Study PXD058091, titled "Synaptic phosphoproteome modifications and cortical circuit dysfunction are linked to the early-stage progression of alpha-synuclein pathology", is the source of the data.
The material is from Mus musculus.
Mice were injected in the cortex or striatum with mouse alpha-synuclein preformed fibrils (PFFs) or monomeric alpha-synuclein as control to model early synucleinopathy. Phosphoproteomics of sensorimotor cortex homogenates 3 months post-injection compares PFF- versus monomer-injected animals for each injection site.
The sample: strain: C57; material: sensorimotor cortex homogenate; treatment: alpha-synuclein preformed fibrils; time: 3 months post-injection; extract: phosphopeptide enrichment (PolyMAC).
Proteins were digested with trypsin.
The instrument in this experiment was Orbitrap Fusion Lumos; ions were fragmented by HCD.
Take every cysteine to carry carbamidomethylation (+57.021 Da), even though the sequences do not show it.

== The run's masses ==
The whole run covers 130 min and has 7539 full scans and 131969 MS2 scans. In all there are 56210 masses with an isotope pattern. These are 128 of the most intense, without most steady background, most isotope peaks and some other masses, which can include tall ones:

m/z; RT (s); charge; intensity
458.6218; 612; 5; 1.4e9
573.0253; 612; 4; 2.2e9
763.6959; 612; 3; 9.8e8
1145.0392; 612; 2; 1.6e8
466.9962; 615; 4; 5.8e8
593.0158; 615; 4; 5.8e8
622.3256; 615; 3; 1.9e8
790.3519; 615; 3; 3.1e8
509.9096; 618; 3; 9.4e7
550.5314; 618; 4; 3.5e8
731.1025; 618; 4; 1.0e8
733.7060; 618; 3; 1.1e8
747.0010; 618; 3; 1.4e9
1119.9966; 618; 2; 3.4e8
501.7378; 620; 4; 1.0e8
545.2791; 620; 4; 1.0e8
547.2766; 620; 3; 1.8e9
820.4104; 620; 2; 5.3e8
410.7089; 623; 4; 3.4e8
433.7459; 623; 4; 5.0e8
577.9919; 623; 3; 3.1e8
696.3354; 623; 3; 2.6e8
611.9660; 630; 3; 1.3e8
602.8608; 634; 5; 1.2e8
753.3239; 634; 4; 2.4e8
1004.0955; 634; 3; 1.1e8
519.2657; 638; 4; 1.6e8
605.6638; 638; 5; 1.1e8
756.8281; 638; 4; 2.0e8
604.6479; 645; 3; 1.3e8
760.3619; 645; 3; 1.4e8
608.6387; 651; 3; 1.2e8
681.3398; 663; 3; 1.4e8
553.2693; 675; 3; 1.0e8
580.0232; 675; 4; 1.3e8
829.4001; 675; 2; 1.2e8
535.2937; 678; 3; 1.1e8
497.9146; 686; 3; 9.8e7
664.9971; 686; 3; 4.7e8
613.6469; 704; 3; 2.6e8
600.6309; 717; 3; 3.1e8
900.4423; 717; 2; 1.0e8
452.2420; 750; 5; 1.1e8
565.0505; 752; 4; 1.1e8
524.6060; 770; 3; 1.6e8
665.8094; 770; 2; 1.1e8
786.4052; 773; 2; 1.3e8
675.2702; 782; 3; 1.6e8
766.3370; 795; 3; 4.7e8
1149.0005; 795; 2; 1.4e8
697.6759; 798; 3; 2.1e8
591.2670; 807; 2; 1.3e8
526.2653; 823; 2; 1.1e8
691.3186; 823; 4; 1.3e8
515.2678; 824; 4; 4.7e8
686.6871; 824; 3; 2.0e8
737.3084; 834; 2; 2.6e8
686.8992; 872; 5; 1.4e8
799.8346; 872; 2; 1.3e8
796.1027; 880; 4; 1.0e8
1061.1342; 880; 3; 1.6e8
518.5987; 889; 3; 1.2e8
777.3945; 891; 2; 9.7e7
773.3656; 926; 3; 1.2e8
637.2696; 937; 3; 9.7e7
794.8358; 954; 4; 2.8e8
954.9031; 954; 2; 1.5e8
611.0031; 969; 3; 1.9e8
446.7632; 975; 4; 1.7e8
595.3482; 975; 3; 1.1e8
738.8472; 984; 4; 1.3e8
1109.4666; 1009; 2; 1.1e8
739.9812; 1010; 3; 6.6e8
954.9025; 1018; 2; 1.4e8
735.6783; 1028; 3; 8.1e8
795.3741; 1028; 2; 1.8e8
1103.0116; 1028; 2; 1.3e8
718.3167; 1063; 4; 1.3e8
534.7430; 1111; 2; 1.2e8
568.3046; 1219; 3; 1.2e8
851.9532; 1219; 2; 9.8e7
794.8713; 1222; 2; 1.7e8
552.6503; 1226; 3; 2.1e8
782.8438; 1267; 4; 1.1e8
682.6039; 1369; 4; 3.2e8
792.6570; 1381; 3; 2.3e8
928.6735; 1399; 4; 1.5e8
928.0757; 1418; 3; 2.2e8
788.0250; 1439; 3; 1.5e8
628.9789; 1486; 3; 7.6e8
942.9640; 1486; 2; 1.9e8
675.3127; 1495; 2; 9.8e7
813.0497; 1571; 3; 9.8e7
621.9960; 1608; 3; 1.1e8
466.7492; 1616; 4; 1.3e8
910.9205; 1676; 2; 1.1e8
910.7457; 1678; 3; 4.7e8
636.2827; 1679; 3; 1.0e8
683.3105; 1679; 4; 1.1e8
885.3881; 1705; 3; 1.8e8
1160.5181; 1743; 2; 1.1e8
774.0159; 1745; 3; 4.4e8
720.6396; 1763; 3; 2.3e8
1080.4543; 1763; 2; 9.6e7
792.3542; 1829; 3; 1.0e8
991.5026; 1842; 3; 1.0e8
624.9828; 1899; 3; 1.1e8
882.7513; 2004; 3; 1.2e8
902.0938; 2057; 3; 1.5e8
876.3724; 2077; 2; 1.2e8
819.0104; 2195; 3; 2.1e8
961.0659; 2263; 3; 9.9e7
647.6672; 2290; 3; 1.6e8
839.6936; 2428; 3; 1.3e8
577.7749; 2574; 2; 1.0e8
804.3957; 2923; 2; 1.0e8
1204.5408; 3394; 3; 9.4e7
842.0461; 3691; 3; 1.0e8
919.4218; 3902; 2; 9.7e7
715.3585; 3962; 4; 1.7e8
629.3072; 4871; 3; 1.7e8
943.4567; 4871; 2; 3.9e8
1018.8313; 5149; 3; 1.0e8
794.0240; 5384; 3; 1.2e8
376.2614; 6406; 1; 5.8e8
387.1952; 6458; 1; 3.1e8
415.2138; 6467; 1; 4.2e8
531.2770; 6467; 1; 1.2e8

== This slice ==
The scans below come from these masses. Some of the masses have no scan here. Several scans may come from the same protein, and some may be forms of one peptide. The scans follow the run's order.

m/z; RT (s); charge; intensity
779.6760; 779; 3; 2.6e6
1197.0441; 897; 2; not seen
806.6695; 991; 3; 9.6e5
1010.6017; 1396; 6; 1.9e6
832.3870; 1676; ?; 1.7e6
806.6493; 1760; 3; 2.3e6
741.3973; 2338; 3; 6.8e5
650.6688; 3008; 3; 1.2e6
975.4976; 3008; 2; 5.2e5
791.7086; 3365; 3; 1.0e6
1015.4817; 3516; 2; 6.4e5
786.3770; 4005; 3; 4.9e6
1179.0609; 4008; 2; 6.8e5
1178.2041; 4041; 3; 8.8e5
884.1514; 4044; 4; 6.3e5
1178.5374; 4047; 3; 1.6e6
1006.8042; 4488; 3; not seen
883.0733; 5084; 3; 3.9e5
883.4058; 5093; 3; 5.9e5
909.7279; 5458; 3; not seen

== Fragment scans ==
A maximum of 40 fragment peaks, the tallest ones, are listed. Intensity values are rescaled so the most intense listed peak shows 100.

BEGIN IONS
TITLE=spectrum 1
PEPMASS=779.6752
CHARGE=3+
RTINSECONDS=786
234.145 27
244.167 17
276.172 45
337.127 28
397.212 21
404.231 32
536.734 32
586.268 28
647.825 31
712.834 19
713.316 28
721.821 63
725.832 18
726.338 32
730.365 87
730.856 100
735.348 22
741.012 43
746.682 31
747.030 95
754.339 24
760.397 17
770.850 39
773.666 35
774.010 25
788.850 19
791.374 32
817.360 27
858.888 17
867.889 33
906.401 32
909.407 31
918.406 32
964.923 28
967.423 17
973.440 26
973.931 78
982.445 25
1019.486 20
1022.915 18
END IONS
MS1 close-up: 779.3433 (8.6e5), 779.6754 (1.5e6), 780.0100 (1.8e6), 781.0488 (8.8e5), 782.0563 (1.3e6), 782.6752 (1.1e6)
ID: FKQTTGS(ph)GSSQELDHEQYSK (prob. 85%)
From: Regulating synaptic membrane exocytosis protein 1 (Rims1, Q99NE5)
Assignments:
y2: 234.15
y3: 397.21
y6: 791.37
y7: 906.40
y8: 1019.49
y12^2: 725.83
y13^2: 754.34
b2: 276.17
b3: 404.23
y14-H3PO4^2: 788.85
y15-H3PO4^2: 817.36
y16-H3PO4^2: 867.89
y17-H3PO4^2: 918.41
y18-H3PO4^2: 982.45
y18-NH3^2: 1022.92
precursor-H3PO4^3: 747.03
precursor-H2O^3: 773.67
precursor-NH3^3: 774.01

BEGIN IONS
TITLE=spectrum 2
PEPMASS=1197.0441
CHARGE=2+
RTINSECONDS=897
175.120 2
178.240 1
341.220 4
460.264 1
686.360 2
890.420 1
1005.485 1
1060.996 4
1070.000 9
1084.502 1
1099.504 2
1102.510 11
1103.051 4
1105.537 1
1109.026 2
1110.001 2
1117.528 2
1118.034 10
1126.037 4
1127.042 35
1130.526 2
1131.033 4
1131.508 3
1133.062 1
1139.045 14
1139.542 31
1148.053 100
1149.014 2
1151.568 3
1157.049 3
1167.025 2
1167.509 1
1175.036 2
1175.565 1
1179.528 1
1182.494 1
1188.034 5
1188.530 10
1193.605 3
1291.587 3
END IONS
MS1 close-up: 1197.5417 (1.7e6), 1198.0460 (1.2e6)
ID: SASTNCLRPDTSLHS(ph)PERER (prob. 70%); else SASTNCLRPDTS(ph)LHSPERER (prob. 15%); else SASTNCLRPDT(ph)SLHSPERER (prob. 5%)
The peaks do not settle the modification site.
From: Regulating synaptic membrane exocytosis protein 1 (Rims1, Q99NE5)
Assignments, taking the likeliest candidate:
y1: 175.12
y3: 460.26
y5: 686.36
y10: 1291.59
b8: 890.42
b10: 1102.51
b19^2: 1110.00
y10-H3PO4: 1193.61
b10-H2O: 1084.50
b19-H3PO4^2: 1061.00
precursor-H3PO4^2: 1148.05
precursor-H2O^2: 1188.03
precursor-NH3^2: 1188.53

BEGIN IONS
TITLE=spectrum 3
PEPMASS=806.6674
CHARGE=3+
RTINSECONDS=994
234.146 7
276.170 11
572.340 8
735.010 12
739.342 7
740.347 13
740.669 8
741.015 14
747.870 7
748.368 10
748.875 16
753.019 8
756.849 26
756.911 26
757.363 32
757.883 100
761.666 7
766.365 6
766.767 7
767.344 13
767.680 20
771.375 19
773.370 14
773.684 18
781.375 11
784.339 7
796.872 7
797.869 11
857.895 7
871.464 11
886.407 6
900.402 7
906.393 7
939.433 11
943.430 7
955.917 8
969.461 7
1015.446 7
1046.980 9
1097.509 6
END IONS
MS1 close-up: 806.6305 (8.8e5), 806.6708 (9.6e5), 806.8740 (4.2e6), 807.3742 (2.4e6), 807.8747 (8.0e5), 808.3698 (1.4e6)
ID: unassigned

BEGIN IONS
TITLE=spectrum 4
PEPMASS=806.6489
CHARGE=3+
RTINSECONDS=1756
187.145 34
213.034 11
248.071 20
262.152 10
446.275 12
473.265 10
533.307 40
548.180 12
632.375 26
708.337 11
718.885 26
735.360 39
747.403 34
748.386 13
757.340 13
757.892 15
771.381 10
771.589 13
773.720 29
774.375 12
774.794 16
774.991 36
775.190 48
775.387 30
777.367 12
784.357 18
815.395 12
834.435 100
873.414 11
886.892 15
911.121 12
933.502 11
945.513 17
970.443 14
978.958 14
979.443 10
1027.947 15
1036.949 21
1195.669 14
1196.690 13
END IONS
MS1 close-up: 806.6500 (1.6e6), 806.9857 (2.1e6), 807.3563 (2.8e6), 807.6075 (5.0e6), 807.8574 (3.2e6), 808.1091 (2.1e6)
ID: SCDNASAKSS(ph)DS(ph)DVSDVSAISR (prob. 20%); else SCDNASAKS(ph)SDS(ph)DVSDVSAISR (prob. 15%); else SCDNASAKS(ph)S(ph)DSDVSDVSAISR (prob. 15%); else SCDNAS(ph)AKSSDS(ph)DVSDVSAISR (prob. 15%)
The peaks do not settle the modification site.
From: Regulating synaptic membrane exocytosis protein 1 (Rims1, Q99NE5), if the peptide is right
Assignments, taking the likeliest candidate:
y2: 262.15
y4: 446.28
y5: 533.31
y6: 632.38
y7: 747.40
y8: 834.44
y9: 933.50
b2: 248.07
b5: 548.18
y17-H3PO4^2: 886.89
y20-H3PO4^2: 1036.95

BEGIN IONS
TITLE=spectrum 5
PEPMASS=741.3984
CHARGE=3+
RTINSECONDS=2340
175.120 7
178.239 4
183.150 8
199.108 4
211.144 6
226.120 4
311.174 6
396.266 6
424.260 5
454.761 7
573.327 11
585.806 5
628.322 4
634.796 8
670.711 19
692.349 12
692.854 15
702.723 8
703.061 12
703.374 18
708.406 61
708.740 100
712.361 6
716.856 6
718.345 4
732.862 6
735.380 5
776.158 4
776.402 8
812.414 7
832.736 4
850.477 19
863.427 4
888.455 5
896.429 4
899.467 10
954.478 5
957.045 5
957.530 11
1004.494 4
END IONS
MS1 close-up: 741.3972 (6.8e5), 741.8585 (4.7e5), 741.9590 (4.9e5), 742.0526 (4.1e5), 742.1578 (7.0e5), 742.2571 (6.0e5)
ID: LPNVPLQRS(ph)LDEIHPTRR selected as M+1 (prob. 55%); else LPNVPLQRSLDEIHPT(ph)RR selected as M+1 (prob. 5%)
The peaks do not settle the modification site.
From: Regulating synaptic membrane exocytosis protein 1 (Rims1, Q99NE5), if the peptide is right
Assignments, taking the likeliest candidate:
y1: 175.12
y7^2: 454.76
y14^2: 899.47
y17^3: 703.37
b2: 211.14
b4: 424.26
y14-H3PO4^2: 850.48
y16-H3PO4^2: 957.05
a2: 183.15
a4: 396.27
precursor-H3PO4^3: 708.41
precursor-NH3^3: 735.38
internal PNV: 311.17
precursor-H3PO4^3 M+1: 708.74

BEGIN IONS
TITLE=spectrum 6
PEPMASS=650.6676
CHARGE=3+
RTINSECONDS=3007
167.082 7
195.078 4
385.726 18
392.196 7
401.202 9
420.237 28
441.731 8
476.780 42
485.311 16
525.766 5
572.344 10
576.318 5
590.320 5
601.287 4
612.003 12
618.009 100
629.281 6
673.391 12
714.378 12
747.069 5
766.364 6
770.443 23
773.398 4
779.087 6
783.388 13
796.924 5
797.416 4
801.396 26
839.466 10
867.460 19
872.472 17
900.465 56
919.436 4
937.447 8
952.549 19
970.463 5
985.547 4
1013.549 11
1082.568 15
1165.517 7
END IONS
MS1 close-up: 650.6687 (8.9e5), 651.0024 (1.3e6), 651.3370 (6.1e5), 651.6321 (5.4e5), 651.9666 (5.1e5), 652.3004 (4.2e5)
ID: MERPSISVIS(ph)PTSPGALK (prob. 99%)
From: Regulating synaptic membrane exocytosis protein 1 (Rims1, Q99NE5)
Assignments:
y5: 485.31
y6: 572.34
y7: 673.39
y8: 770.44
y8^2: 385.73
y9: 937.45
y10^2: 525.77
b7: 801.40
b7^2: 401.20
b8: 900.47
b9: 1013.55
y9-H3PO4: 839.47
y9-H2O: 919.44
y9-H3PO4^2: 420.24
y10-H3PO4: 952.55
y10-H3PO4^2: 476.78
b7-H2O: 783.39
b7-H2O^2: 392.20
b8-H2O^2: 441.73
b10-H3PO4: 1082.57
b11-H3PO4^2: 590.32
a7: 773.40
a8: 872.47
precursor-H3PO4^3: 618.01

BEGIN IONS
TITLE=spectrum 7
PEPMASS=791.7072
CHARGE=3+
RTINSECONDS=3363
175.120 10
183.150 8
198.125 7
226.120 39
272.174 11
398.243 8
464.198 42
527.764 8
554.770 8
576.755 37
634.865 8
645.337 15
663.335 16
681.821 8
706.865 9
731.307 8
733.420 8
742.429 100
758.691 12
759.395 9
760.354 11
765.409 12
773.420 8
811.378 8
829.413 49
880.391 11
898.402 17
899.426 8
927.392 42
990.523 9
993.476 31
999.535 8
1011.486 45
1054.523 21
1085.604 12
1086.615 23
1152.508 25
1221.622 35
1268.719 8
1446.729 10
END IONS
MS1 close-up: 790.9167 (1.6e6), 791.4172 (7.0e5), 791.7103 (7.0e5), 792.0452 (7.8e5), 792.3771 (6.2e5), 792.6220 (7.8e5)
ID: LQTHDESSLPLPQPS(ph)PFM(ox)PR (prob. 90%)
From: Regulating synaptic membrane exocytosis protein 1 (Rims1, Q99NE5)
Assignments:
y1: 175.12
y2: 272.17
y5: 663.34
y7: 927.39
y7^2: 464.20
y9: 1152.51
y9^2: 576.76
y11^2: 681.82
b7: 811.38
b8: 898.40
b9: 1011.49
b10^2: 554.77
b11: 1221.62
b13: 1446.73
y7-H3PO4: 829.41
y9-H3PO4: 1054.52
y9-H3PO4^2: 527.76
b8-H2O: 880.39
b9-H2O: 993.48
internal PQ-CO: 198.13
internal PQ: 226.12

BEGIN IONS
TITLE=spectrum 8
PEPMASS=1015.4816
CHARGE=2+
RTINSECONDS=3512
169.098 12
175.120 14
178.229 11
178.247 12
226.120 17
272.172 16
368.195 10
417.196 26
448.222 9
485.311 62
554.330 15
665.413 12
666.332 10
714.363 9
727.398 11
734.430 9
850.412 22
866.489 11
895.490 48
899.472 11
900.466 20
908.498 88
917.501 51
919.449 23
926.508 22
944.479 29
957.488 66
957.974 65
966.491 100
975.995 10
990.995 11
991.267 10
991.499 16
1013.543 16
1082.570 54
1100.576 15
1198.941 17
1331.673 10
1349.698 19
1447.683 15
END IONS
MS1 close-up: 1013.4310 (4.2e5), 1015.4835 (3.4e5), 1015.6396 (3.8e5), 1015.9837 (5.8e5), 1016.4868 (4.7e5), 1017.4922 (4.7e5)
Relative to scan 6, this peptide measures about 79.97 Da heavier. Recurring here: that scan's b8, b9 and y5. Shifted by that mass: that scan's y8 to 850.41.
ID: MERPSISVIS(ph)PTS(ph)PGALK (prob. 85%)
From: Regulating synaptic membrane exocytosis protein 1 (Rims1, Q99NE5)
Assignments:
y5: 485.31
y8: 850.41
b3: 417.20
b6: 714.36
b8: 900.47
b9: 1013.54
y6-H3PO4: 554.33
b10-H3PO4: 1082.57
b13-H3PO4: 1447.68
precursor-H3PO4^2: 966.49
internal PGA: 226.12

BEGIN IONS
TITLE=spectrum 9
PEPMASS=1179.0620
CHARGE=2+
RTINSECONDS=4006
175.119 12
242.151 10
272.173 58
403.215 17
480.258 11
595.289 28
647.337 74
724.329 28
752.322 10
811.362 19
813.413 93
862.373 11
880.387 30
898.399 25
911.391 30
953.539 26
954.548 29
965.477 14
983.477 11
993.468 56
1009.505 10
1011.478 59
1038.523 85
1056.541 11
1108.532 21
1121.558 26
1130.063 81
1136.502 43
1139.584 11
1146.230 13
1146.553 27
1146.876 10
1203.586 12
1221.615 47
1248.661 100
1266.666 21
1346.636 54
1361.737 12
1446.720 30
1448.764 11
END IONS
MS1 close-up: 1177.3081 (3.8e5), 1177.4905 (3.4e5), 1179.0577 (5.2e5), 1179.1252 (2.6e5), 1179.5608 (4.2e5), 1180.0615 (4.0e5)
Against scan 7, the neutral mass is about 15.99 Da lighter. Shared peaks include scan 7's b7, b8, b9, b11, b13, y1 and y2. Shifted by that mass: scan 7's y5 to 647.34, y7 to 911.39, y9 to 1136.50.
ID: LQTHDESSLPLPQPS(ph)PFMPR (prob. 99%)
From: Regulating synaptic membrane exocytosis protein 1 (Rims1, Q99NE5)
Assignments:
y1: 175.12
y2: 272.17
y3: 403.22
y5: 647.34
y7: 911.39
y9: 1136.50
y11: 1346.64
b2: 242.15
b4: 480.26
b5: 595.29
b6: 724.33
b7: 811.36
b8: 898.40
b9: 1011.48
b10: 1108.53
b11: 1221.62
b13: 1446.72
y7-H3PO4: 813.41
y9-H3PO4: 1038.52
y11-H3PO4: 1248.66
y12-H3PO4: 1361.74
y18-H3PO4^2: 1009.51
b8-H2O: 880.39
b9-H2O: 993.47
a9: 983.48
precursor-H3PO4^2: 1130.06

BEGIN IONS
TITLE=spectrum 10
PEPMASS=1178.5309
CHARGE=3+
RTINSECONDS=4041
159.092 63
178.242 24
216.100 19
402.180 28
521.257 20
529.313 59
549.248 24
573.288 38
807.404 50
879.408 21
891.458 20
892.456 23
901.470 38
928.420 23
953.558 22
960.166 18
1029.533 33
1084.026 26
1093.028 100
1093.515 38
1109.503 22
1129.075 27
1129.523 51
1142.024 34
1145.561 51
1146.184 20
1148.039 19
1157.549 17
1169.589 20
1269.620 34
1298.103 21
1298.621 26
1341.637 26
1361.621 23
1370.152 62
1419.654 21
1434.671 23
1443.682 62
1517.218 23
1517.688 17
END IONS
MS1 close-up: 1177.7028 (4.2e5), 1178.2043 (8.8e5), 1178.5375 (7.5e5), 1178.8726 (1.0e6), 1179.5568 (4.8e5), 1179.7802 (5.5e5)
ID: SGAWFFGSGPQQPSQDGTLS(ph)DTATGAGSEVPREK selected as M+1 (prob. 35%); else SGAWFFGSGPQQPSQDGTLSDT(ph)ATGAGSEVPREK selected as M+1 (prob. 20%); else SGAWFFGSGPQQPSQDGTLSDTAT(ph)GAGSEVPREK selected as M+1 (prob. 20%); else SGAWFFGSGPQQPSQDGT(ph)LSDTATGAGSEVPREK selected as M+1 (prob. 10%)
The peaks do not settle the modification site.
From: Regulating synaptic membrane exocytosis protein 1 (Rims1, Q99NE5)
Assignments, taking the likeliest candidate:
y4: 529.31
y8: 901.47
y10: 1029.53
y18^2: 928.42
y22^2: 1142.02
b3: 216.10
b4: 402.18
b5: 549.25
b14: 1434.67
y22-H3PO4^2: 1093.03
y25-H3PO4^2: 1269.62
y26-H3PO4^2: 1298.10
y27-H3PO4^2: 1341.64
y28-H3PO4^2: 1370.15
y29-H3PO4^2: 1443.68
y30-H3PO4^2: 1517.22
a5: 521.26
precursor-H3PO4^3: 1145.56
immonium W: 159.09

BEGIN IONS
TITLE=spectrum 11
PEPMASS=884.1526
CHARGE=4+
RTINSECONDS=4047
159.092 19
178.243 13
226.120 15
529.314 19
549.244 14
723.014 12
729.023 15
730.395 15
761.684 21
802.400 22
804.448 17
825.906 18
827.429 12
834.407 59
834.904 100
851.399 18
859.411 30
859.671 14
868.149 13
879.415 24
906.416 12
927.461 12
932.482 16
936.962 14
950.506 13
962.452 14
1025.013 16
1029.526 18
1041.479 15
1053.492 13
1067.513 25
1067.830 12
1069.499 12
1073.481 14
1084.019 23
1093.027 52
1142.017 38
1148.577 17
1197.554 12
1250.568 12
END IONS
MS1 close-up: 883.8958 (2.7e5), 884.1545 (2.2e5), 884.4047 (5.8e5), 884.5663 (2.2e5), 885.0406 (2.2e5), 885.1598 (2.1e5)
ID: SGAWFFGSGPQQPSQDGTLS(ph)DTATGAGSEVPREK selected as M+1 (prob. 20%); else SGAWFFGSGPQQPSQDGT(ph)LSDTATGAGSEVPREK selected as M+1 (prob. 15%); else SGAWFFGSGPQQPSQDGTLSDT(ph)ATGAGSEVPREK selected as M+1 (prob. 10%); else SGAWFFGSGPQQPSQDGTLSDTAT(ph)GAGSEVPREK selected as M+1 (prob. 10%)
The peaks do not settle the modification site.
From: Regulating synaptic membrane exocytosis protein 1 (Rims1, Q99NE5), if the peptide is right
Assignments, taking the likeliest candidate:
y4: 529.31
y10: 1029.53
y22^2: 1142.02
y22^3: 761.68
y25^3: 879.42
b5: 549.24
b12: 1250.57
y7-NH3: 827.43
y19-H3PO4^2: 936.96
y20-NH3^2: 1041.48
y22-H3PO4^2: 1093.03
y23-NH3^2: 1197.55
precursor-H3PO4^4: 859.41
immonium W: 159.09

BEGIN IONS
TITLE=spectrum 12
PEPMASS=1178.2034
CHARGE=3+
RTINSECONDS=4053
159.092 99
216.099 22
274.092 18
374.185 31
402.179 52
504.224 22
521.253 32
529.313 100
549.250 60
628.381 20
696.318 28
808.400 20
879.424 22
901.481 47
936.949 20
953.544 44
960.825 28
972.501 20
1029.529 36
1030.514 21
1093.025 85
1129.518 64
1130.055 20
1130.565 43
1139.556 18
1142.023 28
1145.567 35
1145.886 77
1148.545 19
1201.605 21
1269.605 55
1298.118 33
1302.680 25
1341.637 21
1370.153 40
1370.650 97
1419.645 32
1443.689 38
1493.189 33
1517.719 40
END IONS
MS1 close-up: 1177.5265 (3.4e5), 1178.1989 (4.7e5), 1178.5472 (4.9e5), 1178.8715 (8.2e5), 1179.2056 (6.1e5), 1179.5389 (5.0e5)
ID: SGAWFFGSGPQQPSQDGTLS(ph)DTATGAGSEVPREK (prob. 65%); else SGAWFFGSGPQQPSQDGT(ph)LSDTATGAGSEVPREK (prob. 25%); else SGAWFFGSGPQQPS(ph)QDGTLSDTATGAGSEVPREK (prob. 5%)
The peaks do not settle the modification site.
From: Regulating synaptic membrane exocytosis protein 1 (Rims1, Q99NE5)
Assignments, taking the likeliest candidate:
y4: 529.31
y5: 628.38
y8: 901.48
y9: 972.50
y10: 1029.53
y11: 1130.57
y12: 1201.61
y13: 1302.68
y22^2: 1142.02
b3: 216.10
b4: 402.18
b5: 549.25
b6: 696.32
y18-H3PO4^2: 879.42
y19-H3PO4^2: 936.95
y22-H3PO4^2: 1093.03
y25-H3PO4^2: 1269.61
y26-H3PO4^2: 1298.12
y27-H3PO4^2: 1341.64
y28-H3PO4^2: 1370.15
y29-H3PO4^2: 1443.69
a4: 374.19
a5: 521.25
immonium W: 159.09
y28-H3PO4^2 M+1: 1370.65

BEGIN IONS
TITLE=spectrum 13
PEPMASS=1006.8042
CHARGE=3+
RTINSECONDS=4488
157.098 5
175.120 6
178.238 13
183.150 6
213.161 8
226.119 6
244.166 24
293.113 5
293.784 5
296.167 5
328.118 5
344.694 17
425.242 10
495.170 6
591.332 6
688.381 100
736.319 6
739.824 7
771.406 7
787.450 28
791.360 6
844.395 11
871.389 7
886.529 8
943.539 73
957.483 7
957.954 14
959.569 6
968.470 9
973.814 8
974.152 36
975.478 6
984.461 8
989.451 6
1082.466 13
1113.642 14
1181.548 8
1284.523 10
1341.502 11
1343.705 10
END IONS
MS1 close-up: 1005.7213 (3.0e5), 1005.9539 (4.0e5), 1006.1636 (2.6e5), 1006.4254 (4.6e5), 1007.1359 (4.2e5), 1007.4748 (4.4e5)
ID: SQRIS(ph)DSDISDYEVDDGIGVVPPVGYR (prob. 35%); else SQRISDS(ph)DISDYEVDDGIGVVPPVGYR (prob. 30%); else S(ph)QRISDSDISDYEVDDGIGVVPPVGYR (prob. 25%)
The peaks do not settle the modification site.
From: Regulating synaptic membrane exocytosis protein 1 (Rims1, Q99NE5)
Assignments, taking the likeliest candidate:
y1: 175.12
y5: 591.33
y5^2: 296.17
y6: 688.38
y6^2: 344.69
y7: 787.45
y8: 886.53
y9: 943.54
y11: 1113.64
y13: 1343.71
b9: 1082.47
b11: 1284.52
b8-H3PO4: 871.39
b13-H3PO4^2: 739.82
b18-H3PO4^2: 989.45
precursor-H3PO4^3: 974.15
internal GV: 157.10
internal YE: 293.11

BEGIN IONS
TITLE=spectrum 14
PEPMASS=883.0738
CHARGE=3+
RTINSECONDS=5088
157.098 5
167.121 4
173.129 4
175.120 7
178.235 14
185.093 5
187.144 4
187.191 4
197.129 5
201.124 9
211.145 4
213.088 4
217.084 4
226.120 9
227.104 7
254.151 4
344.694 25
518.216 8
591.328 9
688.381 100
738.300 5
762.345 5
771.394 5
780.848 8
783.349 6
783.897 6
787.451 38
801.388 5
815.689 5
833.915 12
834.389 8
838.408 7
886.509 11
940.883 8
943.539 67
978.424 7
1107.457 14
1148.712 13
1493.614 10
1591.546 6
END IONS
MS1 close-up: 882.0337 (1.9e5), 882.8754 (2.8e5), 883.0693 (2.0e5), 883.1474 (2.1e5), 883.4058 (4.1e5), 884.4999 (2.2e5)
ID: ISDSDIS(ph)DYEVDDGIGVVPPVGYR (prob. 80%); else ISDS(ph)DISDYEVDDGIGVVPPVGYR (prob. 10%)
The peaks do not settle the modification site.
From: Regulating synaptic membrane exocytosis protein 1 (Rims1, Q99NE5)
Assignments, taking the likeliest candidate:
y1: 175.12
y5: 591.33
y6: 688.38
y6^2: 344.69
y7: 787.45
y9: 943.54
b2: 201.12
b5: 518.22
b10-H3PO4: 1107.46
a2: 173.13
internal GV: 157.10
internal VP: 197.13
internal PVG: 254.15

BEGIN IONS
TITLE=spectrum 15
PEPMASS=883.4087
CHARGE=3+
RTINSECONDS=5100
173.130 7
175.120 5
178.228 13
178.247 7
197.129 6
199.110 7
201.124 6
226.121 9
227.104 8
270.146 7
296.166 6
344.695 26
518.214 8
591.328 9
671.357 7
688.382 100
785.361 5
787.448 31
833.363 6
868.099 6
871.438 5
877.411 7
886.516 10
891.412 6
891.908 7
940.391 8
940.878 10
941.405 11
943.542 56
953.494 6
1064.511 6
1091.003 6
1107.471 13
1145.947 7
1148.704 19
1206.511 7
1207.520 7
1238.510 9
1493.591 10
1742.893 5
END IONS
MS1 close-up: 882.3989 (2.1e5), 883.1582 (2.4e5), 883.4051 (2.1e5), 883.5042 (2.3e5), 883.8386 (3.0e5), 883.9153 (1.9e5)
ID: ISDSDIS(ph)DYEVDDGIGVVPPVGYR selected as M+1 (prob. 65%); else ISDSDISDY(ph)EVDDGIGVVPPVGYR selected as M+1 (prob. 20%); else ISDS(ph)DISDYEVDDGIGVVPPVGYR selected as M+1 (prob. 5%)
The peaks do not settle the modification site.
From: Regulating synaptic membrane exocytosis protein 1 (Rims1, Q99NE5)
Assignments, taking the likeliest candidate:
y1: 175.12
y5: 591.33
y5^2: 296.17
y6: 688.38
y6^2: 344.70
y7: 787.45
y8: 886.52
y9: 943.54
b2: 201.12
b5: 518.21
y6-NH3: 671.36
b11-H3PO4: 1206.51
b14-H3PO4: 1493.59
a2: 173.13
internal VP: 197.13
b11-H3PO4 M+1: 1207.52

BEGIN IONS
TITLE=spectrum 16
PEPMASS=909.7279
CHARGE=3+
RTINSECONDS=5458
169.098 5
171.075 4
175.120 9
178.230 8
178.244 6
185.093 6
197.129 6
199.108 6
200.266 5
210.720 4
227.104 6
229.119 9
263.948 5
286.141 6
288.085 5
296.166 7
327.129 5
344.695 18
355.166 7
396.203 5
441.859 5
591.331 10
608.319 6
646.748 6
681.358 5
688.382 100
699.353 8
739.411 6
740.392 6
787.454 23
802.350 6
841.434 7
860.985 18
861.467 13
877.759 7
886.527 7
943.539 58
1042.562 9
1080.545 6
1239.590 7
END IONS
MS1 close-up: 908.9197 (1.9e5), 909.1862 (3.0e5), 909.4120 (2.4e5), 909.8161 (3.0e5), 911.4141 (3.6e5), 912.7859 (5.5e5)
ID: IS(ph)DSDIS(ph)DYEVDDGIGVVPPVGYR (prob. 25%); else ISDS(ph)DIS(ph)DYEVDDGIGVVPPVGYR (prob. 25%); else IS(ph)DS(ph)DISDYEVDDGIGVVPPVGYR (prob. 20%); else ISDS(ph)DISDY(ph)EVDDGIGVVPPVGYR (prob. 5%)
The peaks do not settle the modification site.
From: Regulating synaptic membrane exocytosis protein 1 (Rims1, Q99NE5), if the peptide is right
Assignments, taking the likeliest candidate:
y1: 175.12
y5: 591.33
y5^2: 296.17
y6: 688.38
y6^2: 344.70
y7: 787.45
y8: 886.53
y9: 943.54
internal VP: 197.13
internal DI: 229.12
internal DGI: 286.14
internal DDG: 288.09

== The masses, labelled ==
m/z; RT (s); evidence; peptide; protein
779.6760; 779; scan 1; FKQTTGS(ph)GSSQELDHEQYSK; Rims1
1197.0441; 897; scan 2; SASTNCLRPDTSLHS(ph)PERER (site uncertain); Rims1
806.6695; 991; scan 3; unknown; -
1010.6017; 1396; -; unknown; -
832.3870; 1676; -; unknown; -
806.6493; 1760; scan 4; SCDNASAKSS(ph)DS(ph)DVSDVSAISR (only a guess); Rims1, if the peptide is right
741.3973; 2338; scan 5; LPNVPLQRS(ph)LDEIHPTRR selected as M+1 (uncertain); Rims1, if the peptide is right
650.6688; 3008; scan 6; MERPSISVIS(ph)PTSPGALK; Rims1
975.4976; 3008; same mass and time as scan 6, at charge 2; MERPSISVIS(ph)PTSPGALK; Rims1
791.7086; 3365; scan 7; LQTHDESSLPLPQPS(ph)PFM(ox)PR; Rims1
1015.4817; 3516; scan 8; MERPSISVIS(ph)PTS(ph)PGALK; Rims1
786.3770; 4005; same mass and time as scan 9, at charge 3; LQTHDESSLPLPQPS(ph)PFMPR; Rims1
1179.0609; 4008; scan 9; LQTHDESSLPLPQPS(ph)PFMPR; Rims1
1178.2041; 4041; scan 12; SGAWFFGSGPQQPSQDGTLS(ph)DTATGAGSEVPREK (site uncertain); Rims1
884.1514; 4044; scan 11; SGAWFFGSGPQQPSQDGTLS(ph)DTATGAGSEVPREK selected as M+1 (only a guess); Rims1, if the peptide is right
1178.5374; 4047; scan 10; SGAWFFGSGPQQPSQDGTLS(ph)DTATGAGSEVPREK selected as M+1 (site uncertain); Rims1
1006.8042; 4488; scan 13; SQRIS(ph)DSDISDYEVDDGIGVVPPVGYR (site uncertain); Rims1
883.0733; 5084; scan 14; ISDSDIS(ph)DYEVDDGIGVVPPVGYR (site uncertain); Rims1
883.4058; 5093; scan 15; ISDSDIS(ph)DYEVDDGIGVVPPVGYR selected as M+1 (site uncertain); Rims1
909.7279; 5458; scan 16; IS(ph)DSDIS(ph)DYEVDDGIGVVPPVGYR (only a guess); Rims1, if the peptide is right

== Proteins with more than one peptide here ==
- Scans 1, 2, 6, 7, 8, 9, 10, 12, 13, 14 and 15: 7 peptides of Regulating synaptic membrane exocytosis protein 1 (Rims1, Q99NE5). These scans cover residues 198-231, 554-571, 702-721, 736-762, 885-904 and 1073-1092 of its 1463 residues. Scans 4, 5, 11 and 16 may belong here too.